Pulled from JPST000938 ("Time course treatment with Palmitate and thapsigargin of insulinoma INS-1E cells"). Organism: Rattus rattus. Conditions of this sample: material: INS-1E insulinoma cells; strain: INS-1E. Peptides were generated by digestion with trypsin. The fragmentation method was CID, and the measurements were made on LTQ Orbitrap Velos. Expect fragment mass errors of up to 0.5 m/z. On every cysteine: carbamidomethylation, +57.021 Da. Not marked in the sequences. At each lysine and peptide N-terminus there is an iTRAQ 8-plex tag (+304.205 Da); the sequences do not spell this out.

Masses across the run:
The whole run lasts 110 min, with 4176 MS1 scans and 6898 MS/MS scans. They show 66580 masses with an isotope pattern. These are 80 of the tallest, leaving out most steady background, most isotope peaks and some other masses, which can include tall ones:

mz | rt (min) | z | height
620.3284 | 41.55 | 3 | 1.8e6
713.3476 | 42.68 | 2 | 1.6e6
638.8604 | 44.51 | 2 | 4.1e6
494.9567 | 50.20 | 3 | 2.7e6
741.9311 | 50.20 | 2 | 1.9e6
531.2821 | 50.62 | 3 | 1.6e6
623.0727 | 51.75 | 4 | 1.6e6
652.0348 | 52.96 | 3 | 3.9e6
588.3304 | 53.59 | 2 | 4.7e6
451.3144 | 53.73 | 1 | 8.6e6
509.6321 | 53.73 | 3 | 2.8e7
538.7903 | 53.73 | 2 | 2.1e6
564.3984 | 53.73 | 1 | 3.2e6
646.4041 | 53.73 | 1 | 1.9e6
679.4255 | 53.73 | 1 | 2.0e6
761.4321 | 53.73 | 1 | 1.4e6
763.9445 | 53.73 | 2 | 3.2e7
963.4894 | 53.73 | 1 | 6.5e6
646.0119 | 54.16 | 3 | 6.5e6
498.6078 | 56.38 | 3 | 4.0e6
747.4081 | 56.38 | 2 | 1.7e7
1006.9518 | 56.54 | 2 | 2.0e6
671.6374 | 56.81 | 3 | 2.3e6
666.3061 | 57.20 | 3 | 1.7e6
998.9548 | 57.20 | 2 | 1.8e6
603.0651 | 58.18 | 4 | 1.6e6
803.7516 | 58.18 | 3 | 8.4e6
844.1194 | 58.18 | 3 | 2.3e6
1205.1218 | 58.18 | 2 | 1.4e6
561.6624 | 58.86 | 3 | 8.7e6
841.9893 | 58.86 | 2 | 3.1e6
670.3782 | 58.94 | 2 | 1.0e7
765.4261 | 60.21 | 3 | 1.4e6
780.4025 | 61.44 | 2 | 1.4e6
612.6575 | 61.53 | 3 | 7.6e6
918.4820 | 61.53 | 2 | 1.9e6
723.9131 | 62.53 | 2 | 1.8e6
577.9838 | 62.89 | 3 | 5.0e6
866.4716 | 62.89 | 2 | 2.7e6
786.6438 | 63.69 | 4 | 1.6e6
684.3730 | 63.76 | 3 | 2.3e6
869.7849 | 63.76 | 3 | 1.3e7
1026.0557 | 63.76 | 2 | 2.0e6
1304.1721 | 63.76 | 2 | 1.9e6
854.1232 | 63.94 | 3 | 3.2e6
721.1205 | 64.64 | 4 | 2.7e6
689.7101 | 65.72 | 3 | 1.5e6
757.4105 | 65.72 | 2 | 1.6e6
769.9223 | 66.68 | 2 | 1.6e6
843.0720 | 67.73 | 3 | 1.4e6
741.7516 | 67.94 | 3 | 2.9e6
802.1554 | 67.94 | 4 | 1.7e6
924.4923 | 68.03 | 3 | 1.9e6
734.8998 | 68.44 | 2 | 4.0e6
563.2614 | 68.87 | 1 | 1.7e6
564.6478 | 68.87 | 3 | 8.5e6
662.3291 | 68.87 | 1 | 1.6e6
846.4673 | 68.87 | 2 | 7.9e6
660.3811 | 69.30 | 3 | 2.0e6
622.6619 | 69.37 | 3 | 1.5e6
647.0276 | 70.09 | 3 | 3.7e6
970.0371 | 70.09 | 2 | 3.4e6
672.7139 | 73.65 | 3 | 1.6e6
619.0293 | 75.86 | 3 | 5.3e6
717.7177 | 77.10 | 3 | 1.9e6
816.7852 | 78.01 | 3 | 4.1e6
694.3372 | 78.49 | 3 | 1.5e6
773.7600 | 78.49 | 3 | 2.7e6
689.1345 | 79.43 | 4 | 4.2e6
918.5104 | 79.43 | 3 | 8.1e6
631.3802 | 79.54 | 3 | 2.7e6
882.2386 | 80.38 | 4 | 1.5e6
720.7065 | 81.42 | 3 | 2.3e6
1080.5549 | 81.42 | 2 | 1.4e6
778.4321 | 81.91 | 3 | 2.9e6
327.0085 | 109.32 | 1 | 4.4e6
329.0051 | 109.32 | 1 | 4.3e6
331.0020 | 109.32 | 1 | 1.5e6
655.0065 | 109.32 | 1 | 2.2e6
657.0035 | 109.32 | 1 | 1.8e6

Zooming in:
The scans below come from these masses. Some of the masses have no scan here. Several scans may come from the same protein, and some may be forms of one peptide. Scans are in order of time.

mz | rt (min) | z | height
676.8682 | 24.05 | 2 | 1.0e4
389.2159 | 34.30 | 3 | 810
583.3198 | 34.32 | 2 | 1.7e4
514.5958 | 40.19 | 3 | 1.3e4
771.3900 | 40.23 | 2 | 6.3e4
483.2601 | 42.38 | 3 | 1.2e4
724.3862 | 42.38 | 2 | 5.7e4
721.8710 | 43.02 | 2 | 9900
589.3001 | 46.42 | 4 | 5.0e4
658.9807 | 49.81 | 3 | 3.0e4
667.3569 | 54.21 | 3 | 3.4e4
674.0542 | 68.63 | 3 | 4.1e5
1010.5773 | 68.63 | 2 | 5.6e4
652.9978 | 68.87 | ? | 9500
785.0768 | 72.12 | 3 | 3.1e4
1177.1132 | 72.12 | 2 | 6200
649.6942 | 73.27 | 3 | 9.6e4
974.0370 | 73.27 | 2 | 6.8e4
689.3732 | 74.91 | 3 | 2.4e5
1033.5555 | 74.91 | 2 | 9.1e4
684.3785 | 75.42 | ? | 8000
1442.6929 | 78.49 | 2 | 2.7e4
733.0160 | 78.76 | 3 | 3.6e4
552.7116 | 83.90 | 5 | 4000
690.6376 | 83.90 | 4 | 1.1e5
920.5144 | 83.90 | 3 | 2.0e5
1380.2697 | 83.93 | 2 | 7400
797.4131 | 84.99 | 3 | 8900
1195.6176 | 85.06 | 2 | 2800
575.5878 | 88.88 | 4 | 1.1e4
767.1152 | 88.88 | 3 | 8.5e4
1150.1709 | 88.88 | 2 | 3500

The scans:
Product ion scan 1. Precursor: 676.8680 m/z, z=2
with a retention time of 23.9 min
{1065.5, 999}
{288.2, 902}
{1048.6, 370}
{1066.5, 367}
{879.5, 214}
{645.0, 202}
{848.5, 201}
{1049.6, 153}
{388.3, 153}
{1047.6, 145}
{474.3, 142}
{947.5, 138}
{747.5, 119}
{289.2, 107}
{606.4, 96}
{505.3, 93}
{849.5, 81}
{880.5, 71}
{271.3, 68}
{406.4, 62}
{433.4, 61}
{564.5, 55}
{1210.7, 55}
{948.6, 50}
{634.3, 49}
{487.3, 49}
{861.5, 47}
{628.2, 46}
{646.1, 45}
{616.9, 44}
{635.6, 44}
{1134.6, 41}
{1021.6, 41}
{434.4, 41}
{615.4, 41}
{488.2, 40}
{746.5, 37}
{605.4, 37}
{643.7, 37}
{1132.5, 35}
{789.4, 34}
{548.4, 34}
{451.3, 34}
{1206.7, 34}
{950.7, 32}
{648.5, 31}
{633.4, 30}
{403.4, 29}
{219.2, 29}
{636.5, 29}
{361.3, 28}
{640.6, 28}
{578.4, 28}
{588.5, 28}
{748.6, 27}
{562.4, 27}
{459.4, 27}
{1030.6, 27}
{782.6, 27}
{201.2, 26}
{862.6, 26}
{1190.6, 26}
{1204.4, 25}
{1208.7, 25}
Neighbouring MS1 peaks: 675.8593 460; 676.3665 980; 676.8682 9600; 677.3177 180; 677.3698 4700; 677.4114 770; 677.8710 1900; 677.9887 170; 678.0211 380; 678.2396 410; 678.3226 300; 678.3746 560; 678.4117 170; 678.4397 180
Best candidate: TVTGTDADLR (99%)
Protein: Transcription initiation factor TFIID subunit (Taf1, A0A8I6A7M0, Rattus norvegicus)
Matched peaks: 288.2 -> y2, 403.4 -> y3, 474.3 -> y4, 747.5 -> y7, 848.5 -> y8, 947.5 -> y9, 406.4 -> b1, 505.3 -> b2, 606.4 -> b3, 879.5 -> b6, 950.7 -> b7, 1065.5 -> b8, 271.3 -> y2-17, 487.3 -> b2-18, 588.5 -> b3-18, 746.5 -> b5-18, 861.5 -> b6-18, 1047.6 -> b8-18, 1048.6 -> b8-17, 578.4 -> a3, 748.6 -> y7 iso1, 849.5 -> y8 iso1, 862.6 -> b6-18 iso1, 880.5 -> b6 iso1, 948.6 -> y9 iso1, 1049.6 -> b8-17 iso1, 1066.5 -> b8 iso1

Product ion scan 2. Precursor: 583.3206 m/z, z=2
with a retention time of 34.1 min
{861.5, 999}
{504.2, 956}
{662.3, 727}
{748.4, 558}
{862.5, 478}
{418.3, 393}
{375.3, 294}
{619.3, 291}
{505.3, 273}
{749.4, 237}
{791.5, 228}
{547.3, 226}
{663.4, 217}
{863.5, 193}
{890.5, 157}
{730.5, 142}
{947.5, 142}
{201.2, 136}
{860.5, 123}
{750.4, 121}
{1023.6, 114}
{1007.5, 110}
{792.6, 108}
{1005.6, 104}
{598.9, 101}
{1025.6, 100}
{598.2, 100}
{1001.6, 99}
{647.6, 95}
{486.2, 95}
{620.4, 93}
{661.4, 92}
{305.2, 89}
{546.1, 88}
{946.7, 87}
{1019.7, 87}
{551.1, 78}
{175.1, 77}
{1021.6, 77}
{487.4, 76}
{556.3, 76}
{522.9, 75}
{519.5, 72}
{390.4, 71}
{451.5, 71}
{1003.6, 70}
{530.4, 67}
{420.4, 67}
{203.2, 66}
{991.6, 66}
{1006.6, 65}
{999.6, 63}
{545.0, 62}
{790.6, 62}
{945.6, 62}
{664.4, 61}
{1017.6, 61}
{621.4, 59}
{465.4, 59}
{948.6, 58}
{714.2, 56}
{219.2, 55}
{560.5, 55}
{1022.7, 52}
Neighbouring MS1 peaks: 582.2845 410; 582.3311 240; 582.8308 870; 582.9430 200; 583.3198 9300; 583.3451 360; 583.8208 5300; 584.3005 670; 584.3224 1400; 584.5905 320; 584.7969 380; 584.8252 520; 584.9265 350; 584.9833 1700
Best candidate: IEDEVTR (85%)
Protein: Dystonin (Dst, A0A8I5ZQD4, Rattus norvegicus)
Matched peaks: 175.1 -> y1, 375.3 -> y3, 504.2 -> y4, 619.3 -> y5, 748.4 -> y6, 418.3 -> b1, 547.3 -> b2, 662.3 -> b3, 791.5 -> b4, 890.5 -> b5, 991.6 -> b6, 486.2 -> y4-18, 390.4 -> a1, 505.3 -> y4 iso1, 620.4 -> y5 iso1, 663.4 -> b3 iso1, 749.4 -> y6 iso1, 792.6 -> b4 iso1

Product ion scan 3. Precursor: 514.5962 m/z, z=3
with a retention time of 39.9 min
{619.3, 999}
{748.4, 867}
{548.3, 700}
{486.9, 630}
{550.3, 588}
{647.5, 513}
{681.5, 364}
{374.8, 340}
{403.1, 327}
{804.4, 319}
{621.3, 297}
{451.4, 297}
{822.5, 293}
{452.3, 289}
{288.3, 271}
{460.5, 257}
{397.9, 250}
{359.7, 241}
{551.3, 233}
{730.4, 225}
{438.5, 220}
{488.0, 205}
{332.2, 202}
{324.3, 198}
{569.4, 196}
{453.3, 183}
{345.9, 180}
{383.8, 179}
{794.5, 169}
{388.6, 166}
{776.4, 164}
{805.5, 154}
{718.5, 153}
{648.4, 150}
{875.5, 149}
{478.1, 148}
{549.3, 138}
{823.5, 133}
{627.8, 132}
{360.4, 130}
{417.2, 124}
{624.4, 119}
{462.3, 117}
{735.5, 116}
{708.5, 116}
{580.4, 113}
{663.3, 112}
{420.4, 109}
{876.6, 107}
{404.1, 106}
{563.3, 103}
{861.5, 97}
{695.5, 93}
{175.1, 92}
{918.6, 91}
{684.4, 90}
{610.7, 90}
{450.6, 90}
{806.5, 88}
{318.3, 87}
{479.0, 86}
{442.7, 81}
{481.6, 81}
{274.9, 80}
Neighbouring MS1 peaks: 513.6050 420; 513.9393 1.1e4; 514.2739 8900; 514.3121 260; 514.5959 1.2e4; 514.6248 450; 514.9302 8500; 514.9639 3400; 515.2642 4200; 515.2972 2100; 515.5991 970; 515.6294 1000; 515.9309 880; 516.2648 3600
Best candidate: M[Oxidation]ATGIEDSELR (99%)
Protein: Cullin-4A (Cul4a, B2RYJ3, Rattus norvegicus)
Matched peaks: 175.1 -> y1, 288.3 -> y2, 417.2 -> y3, 619.3 -> y5, 748.4 -> y6, 374.8 -> y6^2, 861.5 -> y7, 918.6 -> y8, 624.4 -> b3, 681.5 -> b4, 794.5 -> b5, 397.9 -> b5^2, 462.3 -> b6^2, 563.3 -> b8^2, 627.8 -> b9^2, 684.4 -> b10^2

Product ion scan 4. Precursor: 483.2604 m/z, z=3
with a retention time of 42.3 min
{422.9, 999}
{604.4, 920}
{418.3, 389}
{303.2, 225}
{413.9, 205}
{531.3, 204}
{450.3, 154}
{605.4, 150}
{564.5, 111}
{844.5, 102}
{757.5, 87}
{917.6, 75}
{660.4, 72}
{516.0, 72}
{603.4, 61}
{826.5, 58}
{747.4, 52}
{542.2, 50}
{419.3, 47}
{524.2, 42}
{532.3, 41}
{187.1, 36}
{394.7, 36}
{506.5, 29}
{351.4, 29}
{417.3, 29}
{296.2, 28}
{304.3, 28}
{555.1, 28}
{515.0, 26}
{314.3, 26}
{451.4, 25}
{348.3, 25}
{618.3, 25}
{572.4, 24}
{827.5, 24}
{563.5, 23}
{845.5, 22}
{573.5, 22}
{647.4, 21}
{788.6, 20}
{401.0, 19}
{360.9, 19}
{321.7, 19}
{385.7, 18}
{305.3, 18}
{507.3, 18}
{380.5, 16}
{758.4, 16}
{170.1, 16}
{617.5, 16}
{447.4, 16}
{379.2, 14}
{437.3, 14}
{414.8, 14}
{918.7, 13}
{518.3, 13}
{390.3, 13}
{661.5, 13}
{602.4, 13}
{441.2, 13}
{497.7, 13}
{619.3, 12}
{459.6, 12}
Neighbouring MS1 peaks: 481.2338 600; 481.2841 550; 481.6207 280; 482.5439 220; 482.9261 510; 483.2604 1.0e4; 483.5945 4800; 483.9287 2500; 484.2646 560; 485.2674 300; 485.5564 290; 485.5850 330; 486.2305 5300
Best candidate: LGEPSEIDQR (99%)
Protein: WASH complex subunit 4 (Washc4, A0ABK0LHS6, Rattus norvegicus)
Matched peaks: 303.2 -> y2, 418.3 -> y3, 531.3 -> y4, 660.4 -> y5, 747.4 -> y6, 844.5 -> y7, 422.9 -> y7^2, 604.4 -> b3, 394.7 -> b5^2, 917.6 -> b6, 826.5 -> y7-18, 413.9 -> y7-18^2, 450.3 -> b6-18^2, 564.5 -> b8-18^2, 419.3 -> y3 iso1, 532.3 -> y4 iso1, 605.4 -> b3 iso1, 661.5 -> y5 iso1, 827.5 -> y7-18 iso1, 845.5 -> y7 iso1, 918.7 -> b6 iso1

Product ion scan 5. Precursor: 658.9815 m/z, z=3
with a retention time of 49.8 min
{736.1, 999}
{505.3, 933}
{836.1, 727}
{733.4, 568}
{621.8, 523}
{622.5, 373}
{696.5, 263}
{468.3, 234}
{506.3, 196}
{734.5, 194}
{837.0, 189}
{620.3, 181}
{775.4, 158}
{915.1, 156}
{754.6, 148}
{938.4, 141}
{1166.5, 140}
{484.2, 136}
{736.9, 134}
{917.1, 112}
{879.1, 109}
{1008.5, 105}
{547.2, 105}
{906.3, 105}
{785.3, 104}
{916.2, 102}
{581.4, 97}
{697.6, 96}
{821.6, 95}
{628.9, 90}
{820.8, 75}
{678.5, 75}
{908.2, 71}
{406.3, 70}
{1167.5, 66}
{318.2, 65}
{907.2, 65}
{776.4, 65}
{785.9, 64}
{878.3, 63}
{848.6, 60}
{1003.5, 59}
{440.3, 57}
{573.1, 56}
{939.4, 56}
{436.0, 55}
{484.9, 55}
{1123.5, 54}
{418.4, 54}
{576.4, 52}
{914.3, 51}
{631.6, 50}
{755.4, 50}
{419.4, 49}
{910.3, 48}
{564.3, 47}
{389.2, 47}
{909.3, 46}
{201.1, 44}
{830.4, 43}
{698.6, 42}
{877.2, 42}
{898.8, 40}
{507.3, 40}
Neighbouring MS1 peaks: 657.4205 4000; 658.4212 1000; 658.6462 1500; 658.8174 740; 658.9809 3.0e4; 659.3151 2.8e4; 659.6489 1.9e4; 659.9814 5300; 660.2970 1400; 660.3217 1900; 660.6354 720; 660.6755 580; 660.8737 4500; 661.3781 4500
Best candidate: YIDRDCDLDVACR (99%)
Protein: Aldehyde dehydrogenase family 3 member A2 (Aldh3a2, P30839, Rattus norvegicus)
Matched peaks: 406.3 -> y3, 505.3 -> y4, 620.3 -> y5, 733.4 -> y6, 1008.5 -> y8, 1123.5 -> y9, 754.6 -> y12^2, 468.3 -> b1, 581.4 -> b2, 696.5 -> b3, 484.2 -> b5^2, 564.3 -> b6^2, 621.8 -> b7^2, 736.1 -> b9^2, 785.3 -> b10^2, 318.2 -> y2-17, 389.2 -> y3-17, 440.3 -> a1, 506.3 -> y4 iso1, 697.6 -> b3 iso1, 734.5 -> y6 iso1

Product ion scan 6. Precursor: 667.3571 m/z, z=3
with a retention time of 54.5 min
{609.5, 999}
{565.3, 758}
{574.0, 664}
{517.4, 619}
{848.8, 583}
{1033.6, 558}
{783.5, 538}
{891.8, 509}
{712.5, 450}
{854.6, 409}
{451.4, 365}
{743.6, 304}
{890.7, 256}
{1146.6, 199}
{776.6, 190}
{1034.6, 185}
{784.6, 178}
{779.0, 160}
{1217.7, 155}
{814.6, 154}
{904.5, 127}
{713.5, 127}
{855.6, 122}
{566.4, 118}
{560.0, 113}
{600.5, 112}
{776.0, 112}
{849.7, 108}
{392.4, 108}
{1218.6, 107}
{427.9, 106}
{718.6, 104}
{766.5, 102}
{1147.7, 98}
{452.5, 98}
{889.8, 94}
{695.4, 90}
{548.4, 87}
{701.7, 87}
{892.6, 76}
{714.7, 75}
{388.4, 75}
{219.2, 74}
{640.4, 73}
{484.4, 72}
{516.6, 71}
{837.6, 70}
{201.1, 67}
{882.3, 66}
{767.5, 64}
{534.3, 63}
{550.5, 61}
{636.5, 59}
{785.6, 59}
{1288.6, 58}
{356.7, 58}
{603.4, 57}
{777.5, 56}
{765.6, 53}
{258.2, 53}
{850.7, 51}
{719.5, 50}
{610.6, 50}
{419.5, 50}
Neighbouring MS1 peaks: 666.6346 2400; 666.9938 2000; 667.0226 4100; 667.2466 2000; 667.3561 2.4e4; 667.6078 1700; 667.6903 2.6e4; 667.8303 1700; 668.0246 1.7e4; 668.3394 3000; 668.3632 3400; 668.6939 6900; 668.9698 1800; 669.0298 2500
Best candidate: DNLEQEIAAM[Oxidation]NK (99%)
Protein: Mitofusin-2 (Mfn2, Q8R500, Rattus norvegicus)
Matched peaks: 451.4 -> y1, 565.3 -> y2, 712.5 -> y3, 356.7 -> y3^2, 783.5 -> y4, 854.6 -> y5, 427.9 -> y5^2, 484.4 -> y6^2, 534.3 -> b2, 776.6 -> b4, 904.5 -> b5, 1033.6 -> b6, 517.4 -> b6^2, 1146.6 -> b7, 574.0 -> b7^2, 1217.7 -> b8, 609.5 -> b8^2, 1288.6 -> b9, 718.6 -> b10^2, 548.4 -> y2-17, 695.4 -> y3-17, 837.6 -> y5-17, 600.5 -> b8-18^2, 392.4 -> y4^2 or a1, 766.5 -> y4-17 or b11-18^2, 452.5 -> y1 iso1, 566.4 -> y2 iso1, 713.5 -> y3 iso1, 777.5 -> b4 iso1, 784.6 -> y4 iso1, 855.6 -> y5 iso1, 1034.6 -> b6 iso1, 1147.7 -> b7 iso1, 1218.6 -> b8 iso1

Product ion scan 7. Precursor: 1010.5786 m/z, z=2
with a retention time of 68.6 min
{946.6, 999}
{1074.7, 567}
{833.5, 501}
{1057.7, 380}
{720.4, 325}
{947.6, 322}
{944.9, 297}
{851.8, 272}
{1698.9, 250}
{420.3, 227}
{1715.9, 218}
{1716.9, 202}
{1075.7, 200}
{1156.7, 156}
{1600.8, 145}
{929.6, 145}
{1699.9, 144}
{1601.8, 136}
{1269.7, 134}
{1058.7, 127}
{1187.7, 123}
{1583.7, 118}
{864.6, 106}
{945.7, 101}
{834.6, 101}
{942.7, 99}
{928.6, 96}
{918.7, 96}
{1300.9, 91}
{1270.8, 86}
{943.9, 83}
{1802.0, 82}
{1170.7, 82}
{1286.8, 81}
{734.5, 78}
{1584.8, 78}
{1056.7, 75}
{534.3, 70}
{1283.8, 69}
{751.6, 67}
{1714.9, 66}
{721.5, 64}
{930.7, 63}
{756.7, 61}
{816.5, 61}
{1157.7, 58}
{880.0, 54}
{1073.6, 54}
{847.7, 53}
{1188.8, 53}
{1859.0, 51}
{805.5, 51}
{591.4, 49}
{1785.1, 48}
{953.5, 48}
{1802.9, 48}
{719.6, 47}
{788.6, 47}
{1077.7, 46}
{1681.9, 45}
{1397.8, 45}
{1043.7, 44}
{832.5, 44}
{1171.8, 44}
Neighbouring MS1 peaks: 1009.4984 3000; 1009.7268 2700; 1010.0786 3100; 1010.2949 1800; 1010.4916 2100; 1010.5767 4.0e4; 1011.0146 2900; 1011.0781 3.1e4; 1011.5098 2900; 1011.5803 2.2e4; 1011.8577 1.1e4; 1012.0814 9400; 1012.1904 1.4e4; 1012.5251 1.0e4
Best candidate: DNGELLPILKGEN (99%)
Protein: Glutaredoxin-3 (Glrx3, Q9JLZ1, Rattus norvegicus)
Matched peaks: 751.6 -> y4, 864.6 -> y5, 1074.7 -> y7, 1187.7 -> y8, 1300.9 -> y9, 420.3 -> b1, 534.3 -> b2, 591.4 -> b3, 720.4 -> b4, 833.5 -> b5, 946.6 -> b6, 1043.7 -> b7, 1156.7 -> b8, 1269.7 -> b9, 851.8 -> b10^2, 734.5 -> y4-17, 847.7 -> y5-17, 1056.7 -> y7-18, 1057.7 -> y7-17, 1170.7 -> y8-17, 1283.8 -> y9-17, 816.5 -> b5-17, 928.6 -> b6-18, 929.6 -> b6-17, 805.5 -> a5, 721.5 -> b4 iso1, 834.6 -> b5 iso1, 930.7 -> b6-17 iso1, 947.6 -> b6 iso1, 1058.7 -> y7-17 iso1, 1075.7 -> y7 iso1, 1157.7 -> b8 iso1, 1171.8 -> y8-17 iso1, 1188.8 -> y8 iso1, 1270.8 -> b9 iso1

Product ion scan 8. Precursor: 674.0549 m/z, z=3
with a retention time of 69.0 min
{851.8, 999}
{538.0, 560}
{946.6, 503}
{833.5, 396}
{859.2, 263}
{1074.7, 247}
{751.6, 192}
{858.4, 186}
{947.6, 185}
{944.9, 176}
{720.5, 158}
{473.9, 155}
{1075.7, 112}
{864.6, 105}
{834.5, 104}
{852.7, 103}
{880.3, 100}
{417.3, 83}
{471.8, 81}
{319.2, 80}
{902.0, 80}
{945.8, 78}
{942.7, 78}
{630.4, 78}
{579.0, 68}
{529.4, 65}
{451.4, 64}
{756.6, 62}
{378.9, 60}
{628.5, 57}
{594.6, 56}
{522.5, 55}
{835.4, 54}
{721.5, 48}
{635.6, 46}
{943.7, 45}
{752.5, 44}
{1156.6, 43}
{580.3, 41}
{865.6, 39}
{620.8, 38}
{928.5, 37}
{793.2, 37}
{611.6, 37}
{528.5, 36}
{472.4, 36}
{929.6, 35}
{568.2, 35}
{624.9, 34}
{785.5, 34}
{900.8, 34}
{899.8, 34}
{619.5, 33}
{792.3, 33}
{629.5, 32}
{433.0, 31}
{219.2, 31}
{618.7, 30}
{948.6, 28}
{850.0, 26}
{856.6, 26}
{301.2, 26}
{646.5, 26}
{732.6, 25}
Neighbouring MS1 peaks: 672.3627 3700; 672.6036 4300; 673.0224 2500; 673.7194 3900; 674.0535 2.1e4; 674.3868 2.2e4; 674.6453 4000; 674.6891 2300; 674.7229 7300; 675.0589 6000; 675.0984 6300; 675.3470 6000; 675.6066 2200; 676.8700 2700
The same neutral mass as scan 7, at another charge and at about the same time. Recurring here: scan 7's b4, b5, b6, b8, b10^2, y4, y5 and y7.
Best candidate: DNGELLPILKGEN (99%)
Protein: Glutaredoxin-3 (Glrx3, Q9JLZ1, Rattus norvegicus)
Matched peaks: 319.2 -> y3, 751.6 -> y4, 864.6 -> y5, 1074.7 -> y7, 538.0 -> y7^2, 594.6 -> y8^2, 720.5 -> b4, 833.5 -> b5, 417.3 -> b5^2, 946.6 -> b6, 473.9 -> b6^2, 522.5 -> b7^2, 1156.6 -> b8, 579.0 -> b8^2, 635.6 -> b9^2, 851.8 -> b10^2, 880.3 -> b11^2, 944.9 -> b12^2, 301.2 -> y3-18, 928.5 -> b6-18, 721.5 -> b4 iso1, 752.5 -> y4 iso1, 834.5 -> b5 iso1, 865.6 -> y5 iso1, 947.6 -> b6 iso1, 1075.7 -> y7 iso1

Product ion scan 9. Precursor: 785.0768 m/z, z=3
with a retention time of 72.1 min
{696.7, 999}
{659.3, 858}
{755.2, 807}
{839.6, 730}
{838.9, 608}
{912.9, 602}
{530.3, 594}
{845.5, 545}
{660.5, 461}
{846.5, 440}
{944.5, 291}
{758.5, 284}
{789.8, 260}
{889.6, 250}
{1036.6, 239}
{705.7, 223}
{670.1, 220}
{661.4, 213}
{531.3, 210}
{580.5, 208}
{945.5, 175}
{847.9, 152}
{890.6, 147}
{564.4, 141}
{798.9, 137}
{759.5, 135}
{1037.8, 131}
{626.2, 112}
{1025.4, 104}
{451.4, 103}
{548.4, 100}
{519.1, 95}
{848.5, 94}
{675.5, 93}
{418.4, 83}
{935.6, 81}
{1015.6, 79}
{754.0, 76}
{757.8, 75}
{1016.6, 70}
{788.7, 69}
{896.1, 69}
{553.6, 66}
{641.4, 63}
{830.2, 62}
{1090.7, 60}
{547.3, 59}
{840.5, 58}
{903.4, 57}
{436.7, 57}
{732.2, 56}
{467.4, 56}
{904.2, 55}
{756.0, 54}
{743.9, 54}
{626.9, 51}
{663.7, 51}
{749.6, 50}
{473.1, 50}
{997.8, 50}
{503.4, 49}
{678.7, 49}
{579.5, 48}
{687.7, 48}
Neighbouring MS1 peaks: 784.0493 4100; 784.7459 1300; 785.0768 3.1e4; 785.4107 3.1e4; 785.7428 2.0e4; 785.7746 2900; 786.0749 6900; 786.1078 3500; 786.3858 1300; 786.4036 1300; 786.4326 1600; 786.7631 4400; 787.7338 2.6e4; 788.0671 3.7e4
Best candidate: LGEATLFSQSAVSVEPEER (99%)
Protein: RCG55996 (rCG_55996, A6IAZ6, Rattus norvegicus)
Matched peaks: 530.3 -> y4, 659.3 -> y5, 845.5 -> y7, 944.5 -> y8, 1015.6 -> y9, 418.4 -> b1, 675.5 -> b4, 889.6 -> b6, 1036.6 -> b7, 670.1 -> b10^2, 705.7 -> b11^2, 755.2 -> b12^2, 847.9 -> b14^2, 912.9 -> b15^2, 641.4 -> y5-18, 696.7 -> b11-18^2, 758.5 -> y6 or b5-18, 531.3 -> y4 iso1, 660.5 -> y5 iso1, 890.6 -> b6 iso1, 945.5 -> y8 iso1

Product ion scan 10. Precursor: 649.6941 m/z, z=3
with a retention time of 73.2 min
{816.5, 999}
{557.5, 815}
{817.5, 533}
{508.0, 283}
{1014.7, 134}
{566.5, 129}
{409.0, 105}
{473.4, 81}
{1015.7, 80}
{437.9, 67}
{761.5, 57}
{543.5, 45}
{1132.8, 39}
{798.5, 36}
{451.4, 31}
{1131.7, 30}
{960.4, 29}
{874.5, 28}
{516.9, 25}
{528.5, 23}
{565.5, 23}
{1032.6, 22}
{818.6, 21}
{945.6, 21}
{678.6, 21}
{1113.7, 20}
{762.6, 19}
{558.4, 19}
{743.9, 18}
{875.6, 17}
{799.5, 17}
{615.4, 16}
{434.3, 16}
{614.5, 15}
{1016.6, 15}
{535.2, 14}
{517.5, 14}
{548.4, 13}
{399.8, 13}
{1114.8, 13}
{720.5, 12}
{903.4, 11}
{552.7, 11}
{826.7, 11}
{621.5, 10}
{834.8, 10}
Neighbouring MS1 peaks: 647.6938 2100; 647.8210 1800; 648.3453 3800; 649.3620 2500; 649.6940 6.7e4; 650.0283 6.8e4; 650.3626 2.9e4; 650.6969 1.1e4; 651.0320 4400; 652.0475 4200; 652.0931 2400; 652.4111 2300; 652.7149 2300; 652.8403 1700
Best candidate: DLDLLASVPSPSSVSR (90%)
Protein: Small ArfGAP2 (Smap2, A0A8J8XM71, Rattus norvegicus)
Matched peaks: 816.5 -> y8, 409.0 -> y8^2, 761.5 -> b4, 874.5 -> b5, 945.6 -> b6, 473.4 -> b6^2, 1032.6 -> b7, 516.9 -> b7^2, 1131.7 -> b8, 566.5 -> b8^2, 798.5 -> y8-18, 528.5 -> y11-18^2, 1014.7 -> b7-18, 508.0 -> b7-18^2, 557.5 -> b8-18^2, 762.6 -> b4 iso1, 799.5 -> y8-18 iso1, 817.5 -> y8 iso1, 875.6 -> b5 iso1, 1015.7 -> b7-18 iso1

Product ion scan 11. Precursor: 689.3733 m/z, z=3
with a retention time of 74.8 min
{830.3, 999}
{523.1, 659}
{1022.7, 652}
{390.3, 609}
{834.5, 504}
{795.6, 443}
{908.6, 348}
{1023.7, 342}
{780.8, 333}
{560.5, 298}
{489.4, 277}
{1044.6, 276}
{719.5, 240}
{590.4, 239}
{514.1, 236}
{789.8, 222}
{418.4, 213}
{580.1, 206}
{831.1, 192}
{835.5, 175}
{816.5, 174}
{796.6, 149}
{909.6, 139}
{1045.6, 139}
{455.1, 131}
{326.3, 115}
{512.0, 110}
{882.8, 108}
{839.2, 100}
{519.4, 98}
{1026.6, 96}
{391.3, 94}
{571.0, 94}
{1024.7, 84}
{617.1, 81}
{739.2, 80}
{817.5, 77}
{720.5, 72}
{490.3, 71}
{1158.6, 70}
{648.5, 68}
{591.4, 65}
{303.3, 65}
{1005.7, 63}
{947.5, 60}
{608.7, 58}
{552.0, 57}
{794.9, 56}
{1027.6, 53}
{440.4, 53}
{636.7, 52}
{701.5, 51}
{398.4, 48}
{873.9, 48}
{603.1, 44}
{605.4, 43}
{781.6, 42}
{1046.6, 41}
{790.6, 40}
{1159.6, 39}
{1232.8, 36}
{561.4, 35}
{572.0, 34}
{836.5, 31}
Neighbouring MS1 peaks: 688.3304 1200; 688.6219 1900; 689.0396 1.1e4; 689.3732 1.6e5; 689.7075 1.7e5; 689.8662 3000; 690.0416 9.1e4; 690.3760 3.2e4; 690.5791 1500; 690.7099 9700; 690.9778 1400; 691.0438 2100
Best candidate: ITFEINPLDETVSQR (99%)
Protein: Vacuolar protein sorting 13 homolog A (Vps13a, A0A8I5ZVN0, Rattus norvegicus)
Matched peaks: 303.3 -> y2, 390.3 -> y3, 489.4 -> y4, 590.4 -> y5, 719.5 -> y6, 834.5 -> y7, 947.5 -> y8, 1044.6 -> y9, 523.1 -> y9^2, 1158.6 -> y10, 580.1 -> y10^2, 636.7 -> y11^2, 418.4 -> b1, 519.4 -> b2, 795.6 -> b4, 908.6 -> b5, 455.1 -> b5^2, 1022.7 -> b6, 512.0 -> b6^2, 560.5 -> b7^2, 1232.8 -> b8, 617.1 -> b8^2, 739.2 -> b10^2, 789.8 -> b11^2, 839.2 -> b12^2, 882.8 -> b13^2, 1026.6 -> y9-18, 514.1 -> y9-18^2, 571.0 -> y10-18^2, 648.5 -> b3-18, 1005.7 -> b6-17, 780.8 -> b11-18^2, 830.3 -> b12-18^2, 391.3 -> y3 iso1, 490.3 -> y4 iso1, 591.4 -> y5 iso1, 720.5 -> y6 iso1, 796.6 -> b4 iso1, 835.5 -> y7 iso1, 909.6 -> b5 iso1, 1023.7 -> b6 iso1, 1045.6 -> y9 iso1, 1159.6 -> y10 iso1

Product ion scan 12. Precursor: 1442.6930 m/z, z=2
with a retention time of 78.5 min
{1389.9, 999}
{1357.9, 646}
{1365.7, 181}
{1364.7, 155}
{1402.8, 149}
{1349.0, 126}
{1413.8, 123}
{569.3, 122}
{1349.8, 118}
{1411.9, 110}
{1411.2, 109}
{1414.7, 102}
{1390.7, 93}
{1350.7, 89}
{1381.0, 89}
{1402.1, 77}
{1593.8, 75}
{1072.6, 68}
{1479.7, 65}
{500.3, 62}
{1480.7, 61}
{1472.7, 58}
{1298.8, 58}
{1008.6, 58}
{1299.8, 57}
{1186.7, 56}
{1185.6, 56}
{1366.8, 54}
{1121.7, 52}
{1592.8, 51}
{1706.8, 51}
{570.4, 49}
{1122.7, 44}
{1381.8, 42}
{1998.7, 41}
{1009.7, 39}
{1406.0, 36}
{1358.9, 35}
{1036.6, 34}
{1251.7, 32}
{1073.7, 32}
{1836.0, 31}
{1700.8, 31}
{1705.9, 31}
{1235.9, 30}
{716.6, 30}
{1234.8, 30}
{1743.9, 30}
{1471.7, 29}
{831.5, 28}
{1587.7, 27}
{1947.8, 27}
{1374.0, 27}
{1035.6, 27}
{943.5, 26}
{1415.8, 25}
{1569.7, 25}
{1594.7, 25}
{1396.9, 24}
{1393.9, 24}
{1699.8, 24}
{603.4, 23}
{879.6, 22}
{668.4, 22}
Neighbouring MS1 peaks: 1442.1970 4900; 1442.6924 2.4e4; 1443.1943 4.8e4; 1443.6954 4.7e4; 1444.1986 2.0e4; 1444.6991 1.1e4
Best candidate: unknown

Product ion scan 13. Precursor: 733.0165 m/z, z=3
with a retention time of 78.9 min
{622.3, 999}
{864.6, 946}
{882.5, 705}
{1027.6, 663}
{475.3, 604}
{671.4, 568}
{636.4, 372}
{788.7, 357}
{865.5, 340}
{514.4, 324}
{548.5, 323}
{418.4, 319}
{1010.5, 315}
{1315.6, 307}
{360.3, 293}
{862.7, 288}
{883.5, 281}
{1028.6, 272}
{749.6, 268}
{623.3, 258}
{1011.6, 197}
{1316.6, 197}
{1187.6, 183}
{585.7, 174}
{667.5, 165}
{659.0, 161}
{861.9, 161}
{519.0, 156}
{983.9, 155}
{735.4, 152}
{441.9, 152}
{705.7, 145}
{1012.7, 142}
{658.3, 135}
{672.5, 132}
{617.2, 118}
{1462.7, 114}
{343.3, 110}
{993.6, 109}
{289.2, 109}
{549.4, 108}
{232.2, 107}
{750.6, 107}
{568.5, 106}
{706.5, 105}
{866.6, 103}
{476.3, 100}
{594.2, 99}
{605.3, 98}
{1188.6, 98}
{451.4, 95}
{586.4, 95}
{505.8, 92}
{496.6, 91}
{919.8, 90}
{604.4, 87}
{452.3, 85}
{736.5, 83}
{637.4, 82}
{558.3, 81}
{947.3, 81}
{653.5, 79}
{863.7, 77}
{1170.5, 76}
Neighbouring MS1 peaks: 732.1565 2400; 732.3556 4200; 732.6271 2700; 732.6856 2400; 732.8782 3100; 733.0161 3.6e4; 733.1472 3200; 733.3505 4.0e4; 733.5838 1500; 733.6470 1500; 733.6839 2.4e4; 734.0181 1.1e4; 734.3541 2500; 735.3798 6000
Best candidate: LW[Dioxidation]LDYCQFLM[Oxidation]DQGR (90%)
Protein: Pre-mRNA-splicing factor SYF1 (Xab2, Q99PK0, Rattus norvegicus)
Matched peaks: 232.2 -> y2, 360.3 -> y3, 475.3 -> y4, 622.3 -> y5, 735.4 -> y6, 882.5 -> y7, 441.9 -> y7^2, 1010.5 -> y8, 505.8 -> y8^2, 1170.5 -> y9, 585.7 -> y9^2, 667.5 -> y10^2, 418.4 -> b1, 636.4 -> b2, 749.6 -> b3, 864.6 -> b4, 1027.6 -> b5, 514.4 -> b5^2, 1187.6 -> b6, 1315.6 -> b7, 1462.7 -> b8, 788.7 -> b9^2, 861.9 -> b10^2, 919.8 -> b11^2, 343.3 -> y3-17, 604.4 -> y5-18, 605.3 -> y5-17, 658.3 -> b7^2 or y10-18^2, 476.3 -> y4 iso1, 623.3 -> y5 iso1, 637.4 -> b2 iso1, 736.5 -> y6 iso1, 750.6 -> b3 iso1, 865.5 -> b4 iso1, 883.5 -> y7 iso1, 1011.6 -> y8 iso1, 1028.6 -> b5 iso1, 1188.6 -> b6 iso1, 1316.6 -> b7 iso1

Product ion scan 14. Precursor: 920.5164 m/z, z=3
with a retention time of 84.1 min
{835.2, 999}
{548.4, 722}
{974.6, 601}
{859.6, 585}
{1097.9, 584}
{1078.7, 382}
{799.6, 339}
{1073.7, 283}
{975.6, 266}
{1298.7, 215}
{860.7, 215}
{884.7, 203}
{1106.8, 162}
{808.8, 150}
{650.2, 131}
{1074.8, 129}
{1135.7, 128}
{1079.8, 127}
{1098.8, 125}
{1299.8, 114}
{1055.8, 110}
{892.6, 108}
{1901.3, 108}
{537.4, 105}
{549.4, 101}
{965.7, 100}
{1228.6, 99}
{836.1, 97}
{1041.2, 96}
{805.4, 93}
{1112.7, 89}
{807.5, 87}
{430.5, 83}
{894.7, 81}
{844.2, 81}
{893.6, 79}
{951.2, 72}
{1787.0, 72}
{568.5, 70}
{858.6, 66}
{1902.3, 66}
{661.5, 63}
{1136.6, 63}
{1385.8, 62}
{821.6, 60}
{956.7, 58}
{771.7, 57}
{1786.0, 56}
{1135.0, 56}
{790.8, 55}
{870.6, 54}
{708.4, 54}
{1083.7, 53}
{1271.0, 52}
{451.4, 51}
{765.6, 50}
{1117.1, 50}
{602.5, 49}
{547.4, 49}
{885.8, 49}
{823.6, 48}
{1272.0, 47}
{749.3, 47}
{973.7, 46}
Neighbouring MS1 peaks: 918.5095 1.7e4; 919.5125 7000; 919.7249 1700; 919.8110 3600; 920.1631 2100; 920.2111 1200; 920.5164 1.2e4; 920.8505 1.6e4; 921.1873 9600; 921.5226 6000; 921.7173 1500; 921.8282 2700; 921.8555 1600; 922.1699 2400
Best candidate: ALLYEAIGYSETAVDPTLPK (99%)
Protein: Vacuolar protein sorting 13 homolog A (Vps13a, A0A8I5ZVN0, Rattus norvegicus)
Matched peaks: 451.4 -> y1, 548.4 -> y2, 661.5 -> y3, 859.6 -> y5, 430.5 -> y5^2, 974.6 -> y6, 1073.7 -> y7, 537.4 -> y7^2, 602.5 -> b3, 765.6 -> b4, 894.7 -> b5, 965.7 -> b6, 1078.7 -> b7, 1135.7 -> b8, 1298.7 -> b9, 650.2 -> b9^2, 1385.8 -> b10, 808.8 -> b12^2, 844.2 -> b13^2, 1786.0 -> b14, 951.2 -> b15^2, 1106.8 -> b18^2, 956.7 -> y6-18, 799.6 -> b12-18^2, 835.2 -> b13-18^2, 884.7 -> b14-18^2, 1041.2 -> b17-18^2, 1097.9 -> b18-18^2, 549.4 -> y2 iso1, 860.7 -> y5 iso1, 975.6 -> y6 iso1, 1074.8 -> y7 iso1, 1136.6 -> b8 iso1, 1299.8 -> b9 iso1, 1787.0 -> b14 iso1

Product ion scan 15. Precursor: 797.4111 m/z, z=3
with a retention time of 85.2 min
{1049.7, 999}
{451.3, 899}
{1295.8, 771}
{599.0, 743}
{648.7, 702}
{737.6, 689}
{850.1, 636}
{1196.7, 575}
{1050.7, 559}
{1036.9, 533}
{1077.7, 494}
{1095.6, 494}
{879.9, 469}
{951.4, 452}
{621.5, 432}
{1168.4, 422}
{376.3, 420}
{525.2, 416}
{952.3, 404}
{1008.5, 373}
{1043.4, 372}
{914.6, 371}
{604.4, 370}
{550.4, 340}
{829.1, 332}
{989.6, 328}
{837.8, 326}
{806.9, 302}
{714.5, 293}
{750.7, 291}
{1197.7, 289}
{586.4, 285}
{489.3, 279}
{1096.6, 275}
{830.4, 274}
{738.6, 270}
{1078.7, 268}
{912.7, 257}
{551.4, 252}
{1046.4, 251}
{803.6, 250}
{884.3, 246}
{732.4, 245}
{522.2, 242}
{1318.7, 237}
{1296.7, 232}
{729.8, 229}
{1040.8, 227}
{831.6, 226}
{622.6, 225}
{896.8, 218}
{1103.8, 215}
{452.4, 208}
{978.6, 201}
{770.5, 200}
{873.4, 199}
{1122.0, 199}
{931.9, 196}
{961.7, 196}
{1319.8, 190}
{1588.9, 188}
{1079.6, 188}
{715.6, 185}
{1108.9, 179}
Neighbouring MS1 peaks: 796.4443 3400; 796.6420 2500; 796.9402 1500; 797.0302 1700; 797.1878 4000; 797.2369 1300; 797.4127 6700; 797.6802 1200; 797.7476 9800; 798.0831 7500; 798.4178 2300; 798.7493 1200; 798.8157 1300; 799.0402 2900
Best candidate: VLAEGGFAFVYEAQDLGSGR (99%)
Protein: Cyclin-G-associated kinase (Gak, P97874, Rattus norvegicus)
Matched peaks: 376.3 -> y4, 489.3 -> y5, 604.4 -> y6, 732.4 -> y7, 1095.6 -> y10, 837.8 -> y16^2, 831.6 -> b6, 978.6 -> b7, 1049.7 -> b8, 1196.7 -> b9, 1295.8 -> b10, 648.7 -> b10^2, 729.8 -> b11^2, 830.4 -> b13^2, 951.4 -> b15^2, 1036.9 -> b17^2, 1108.9 -> b19^2, 586.4 -> y6-18, 803.6 -> y8 or a6, 1050.7 -> b8 iso1, 1096.6 -> y10 iso1, 1197.7 -> b9 iso1, 1296.7 -> b10 iso1

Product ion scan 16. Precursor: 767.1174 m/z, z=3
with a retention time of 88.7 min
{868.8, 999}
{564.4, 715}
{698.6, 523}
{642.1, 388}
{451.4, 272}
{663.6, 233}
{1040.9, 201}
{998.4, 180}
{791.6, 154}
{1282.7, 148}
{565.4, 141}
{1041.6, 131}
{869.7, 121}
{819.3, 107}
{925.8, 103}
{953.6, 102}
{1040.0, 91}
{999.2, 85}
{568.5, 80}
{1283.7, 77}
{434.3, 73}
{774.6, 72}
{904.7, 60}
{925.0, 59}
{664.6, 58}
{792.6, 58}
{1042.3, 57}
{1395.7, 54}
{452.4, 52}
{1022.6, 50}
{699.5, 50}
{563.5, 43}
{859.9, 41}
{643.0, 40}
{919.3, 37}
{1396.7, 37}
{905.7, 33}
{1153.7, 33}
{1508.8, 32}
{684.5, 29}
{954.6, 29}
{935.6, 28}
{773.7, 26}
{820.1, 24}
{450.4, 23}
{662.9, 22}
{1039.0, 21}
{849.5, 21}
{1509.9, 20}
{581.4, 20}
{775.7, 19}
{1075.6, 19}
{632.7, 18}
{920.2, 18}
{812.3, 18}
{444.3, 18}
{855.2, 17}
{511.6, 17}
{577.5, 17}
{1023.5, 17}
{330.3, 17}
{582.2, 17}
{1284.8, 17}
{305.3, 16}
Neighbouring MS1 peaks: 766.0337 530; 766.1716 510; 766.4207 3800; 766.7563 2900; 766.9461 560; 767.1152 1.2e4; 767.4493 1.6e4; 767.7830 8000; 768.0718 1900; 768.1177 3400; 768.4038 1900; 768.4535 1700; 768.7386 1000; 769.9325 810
Best candidate: EFGDSLSLEILQVIK (99%)
Protein: Signal recognition particle subunit SRP68 (Srp68, A0A8I6G2B2, Rattus norvegicus)
Matched peaks: 451.4 -> y1, 564.4 -> y2, 663.6 -> y3, 791.6 -> y4, 904.7 -> y5, 434.3 -> b1, 581.4 -> b2, 953.6 -> b6, 1153.7 -> b8, 1282.7 -> b9, 642.1 -> b9^2, 1395.7 -> b10, 698.6 -> b10^2, 1508.8 -> b11, 819.3 -> b12^2, 868.8 -> b13^2, 935.6 -> b6-18, 1022.6 -> b7-18, 568.5 -> b8-18^2, 452.4 -> y1 iso1, 565.4 -> y2 iso1, 664.6 -> y3 iso1, 792.6 -> y4 iso1, 905.7 -> y5 iso1, 954.6 -> b6 iso1, 1023.5 -> b7-18 iso1, 1283.7 -> b9 iso1, 1396.7 -> b10 iso1, 1509.9 -> b11 iso1

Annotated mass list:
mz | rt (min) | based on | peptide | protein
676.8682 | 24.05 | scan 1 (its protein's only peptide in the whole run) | TVTGTDADLR | Taf1 (rests on one peptide)
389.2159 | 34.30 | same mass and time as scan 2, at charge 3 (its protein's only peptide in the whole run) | IEDEVTR | Dst (rests on one peptide)
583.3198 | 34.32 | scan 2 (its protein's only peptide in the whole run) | IEDEVTR | Dst (rests on one peptide)
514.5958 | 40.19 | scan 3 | M[Oxidation]ATGIEDSELR | Cul4a
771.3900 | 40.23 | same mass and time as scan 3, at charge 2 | M[Oxidation]ATGIEDSELR | Cul4a
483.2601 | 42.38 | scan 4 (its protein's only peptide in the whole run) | LGEPSEIDQR | Washc4 (rests on one peptide)
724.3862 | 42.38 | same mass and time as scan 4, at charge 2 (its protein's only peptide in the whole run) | LGEPSEIDQR | Washc4 (rests on one peptide)
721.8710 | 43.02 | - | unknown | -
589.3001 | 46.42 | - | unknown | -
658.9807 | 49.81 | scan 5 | YIDRDCDLDVACR | Aldh3a2
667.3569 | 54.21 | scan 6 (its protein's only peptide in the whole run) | DNLEQEIAAM[Oxidation]NK | Mfn2 (rests on one peptide)
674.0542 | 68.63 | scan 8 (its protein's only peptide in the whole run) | DNGELLPILKGEN | Glrx3 (rests on one peptide)
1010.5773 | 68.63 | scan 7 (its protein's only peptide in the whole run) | DNGELLPILKGEN | Glrx3 (rests on one peptide)
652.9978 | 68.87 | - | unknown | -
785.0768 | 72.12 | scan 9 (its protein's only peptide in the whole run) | LGEATLFSQSAVSVEPEER | RCG55996 (A6IAZ6) (rests on one peptide)
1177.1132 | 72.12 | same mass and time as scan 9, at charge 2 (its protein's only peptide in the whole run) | LGEATLFSQSAVSVEPEER | RCG55996 (A6IAZ6) (rests on one peptide)
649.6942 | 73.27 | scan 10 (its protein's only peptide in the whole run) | DLDLLASVPSPSSVSR | Smap2 (rests on one peptide)
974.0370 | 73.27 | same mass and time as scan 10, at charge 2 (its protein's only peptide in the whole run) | DLDLLASVPSPSSVSR | Smap2 (rests on one peptide)
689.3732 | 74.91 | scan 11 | ITFEINPLDETVSQR | Vps13a
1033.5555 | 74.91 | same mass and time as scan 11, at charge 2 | ITFEINPLDETVSQR | Vps13a
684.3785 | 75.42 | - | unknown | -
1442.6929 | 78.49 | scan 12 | unknown | -
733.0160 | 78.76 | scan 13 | LW[Dioxidation]LDYCQFLM[Oxidation]DQGR | Xab2
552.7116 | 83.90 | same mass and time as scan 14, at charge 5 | ALLYEAIGYSETAVDPTLPK | Vps13a
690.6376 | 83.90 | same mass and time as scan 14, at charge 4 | ALLYEAIGYSETAVDPTLPK | Vps13a
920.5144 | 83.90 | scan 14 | ALLYEAIGYSETAVDPTLPK | Vps13a
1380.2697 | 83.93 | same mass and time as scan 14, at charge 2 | ALLYEAIGYSETAVDPTLPK | Vps13a
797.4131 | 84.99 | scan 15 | VLAEGGFAFVYEAQDLGSGR | Gak
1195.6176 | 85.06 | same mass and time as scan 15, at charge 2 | VLAEGGFAFVYEAQDLGSGR | Gak
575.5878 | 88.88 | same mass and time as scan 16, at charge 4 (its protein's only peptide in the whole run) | EFGDSLSLEILQVIK | Srp68 (rests on one peptide)
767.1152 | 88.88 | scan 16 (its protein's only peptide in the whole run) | EFGDSLSLEILQVIK | Srp68 (rests on one peptide)
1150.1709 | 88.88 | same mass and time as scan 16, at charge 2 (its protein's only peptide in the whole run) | EFGDSLSLEILQVIK | Srp68 (rests on one peptide)

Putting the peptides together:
- Scans 11 and 14: 2 peptides of Vacuolar protein sorting 13 homolog A (Vps13a, A0A8I5ZVN0, Rattus norvegicus). These scans cover residues 463-482 and 565-579 of its 3456 residues.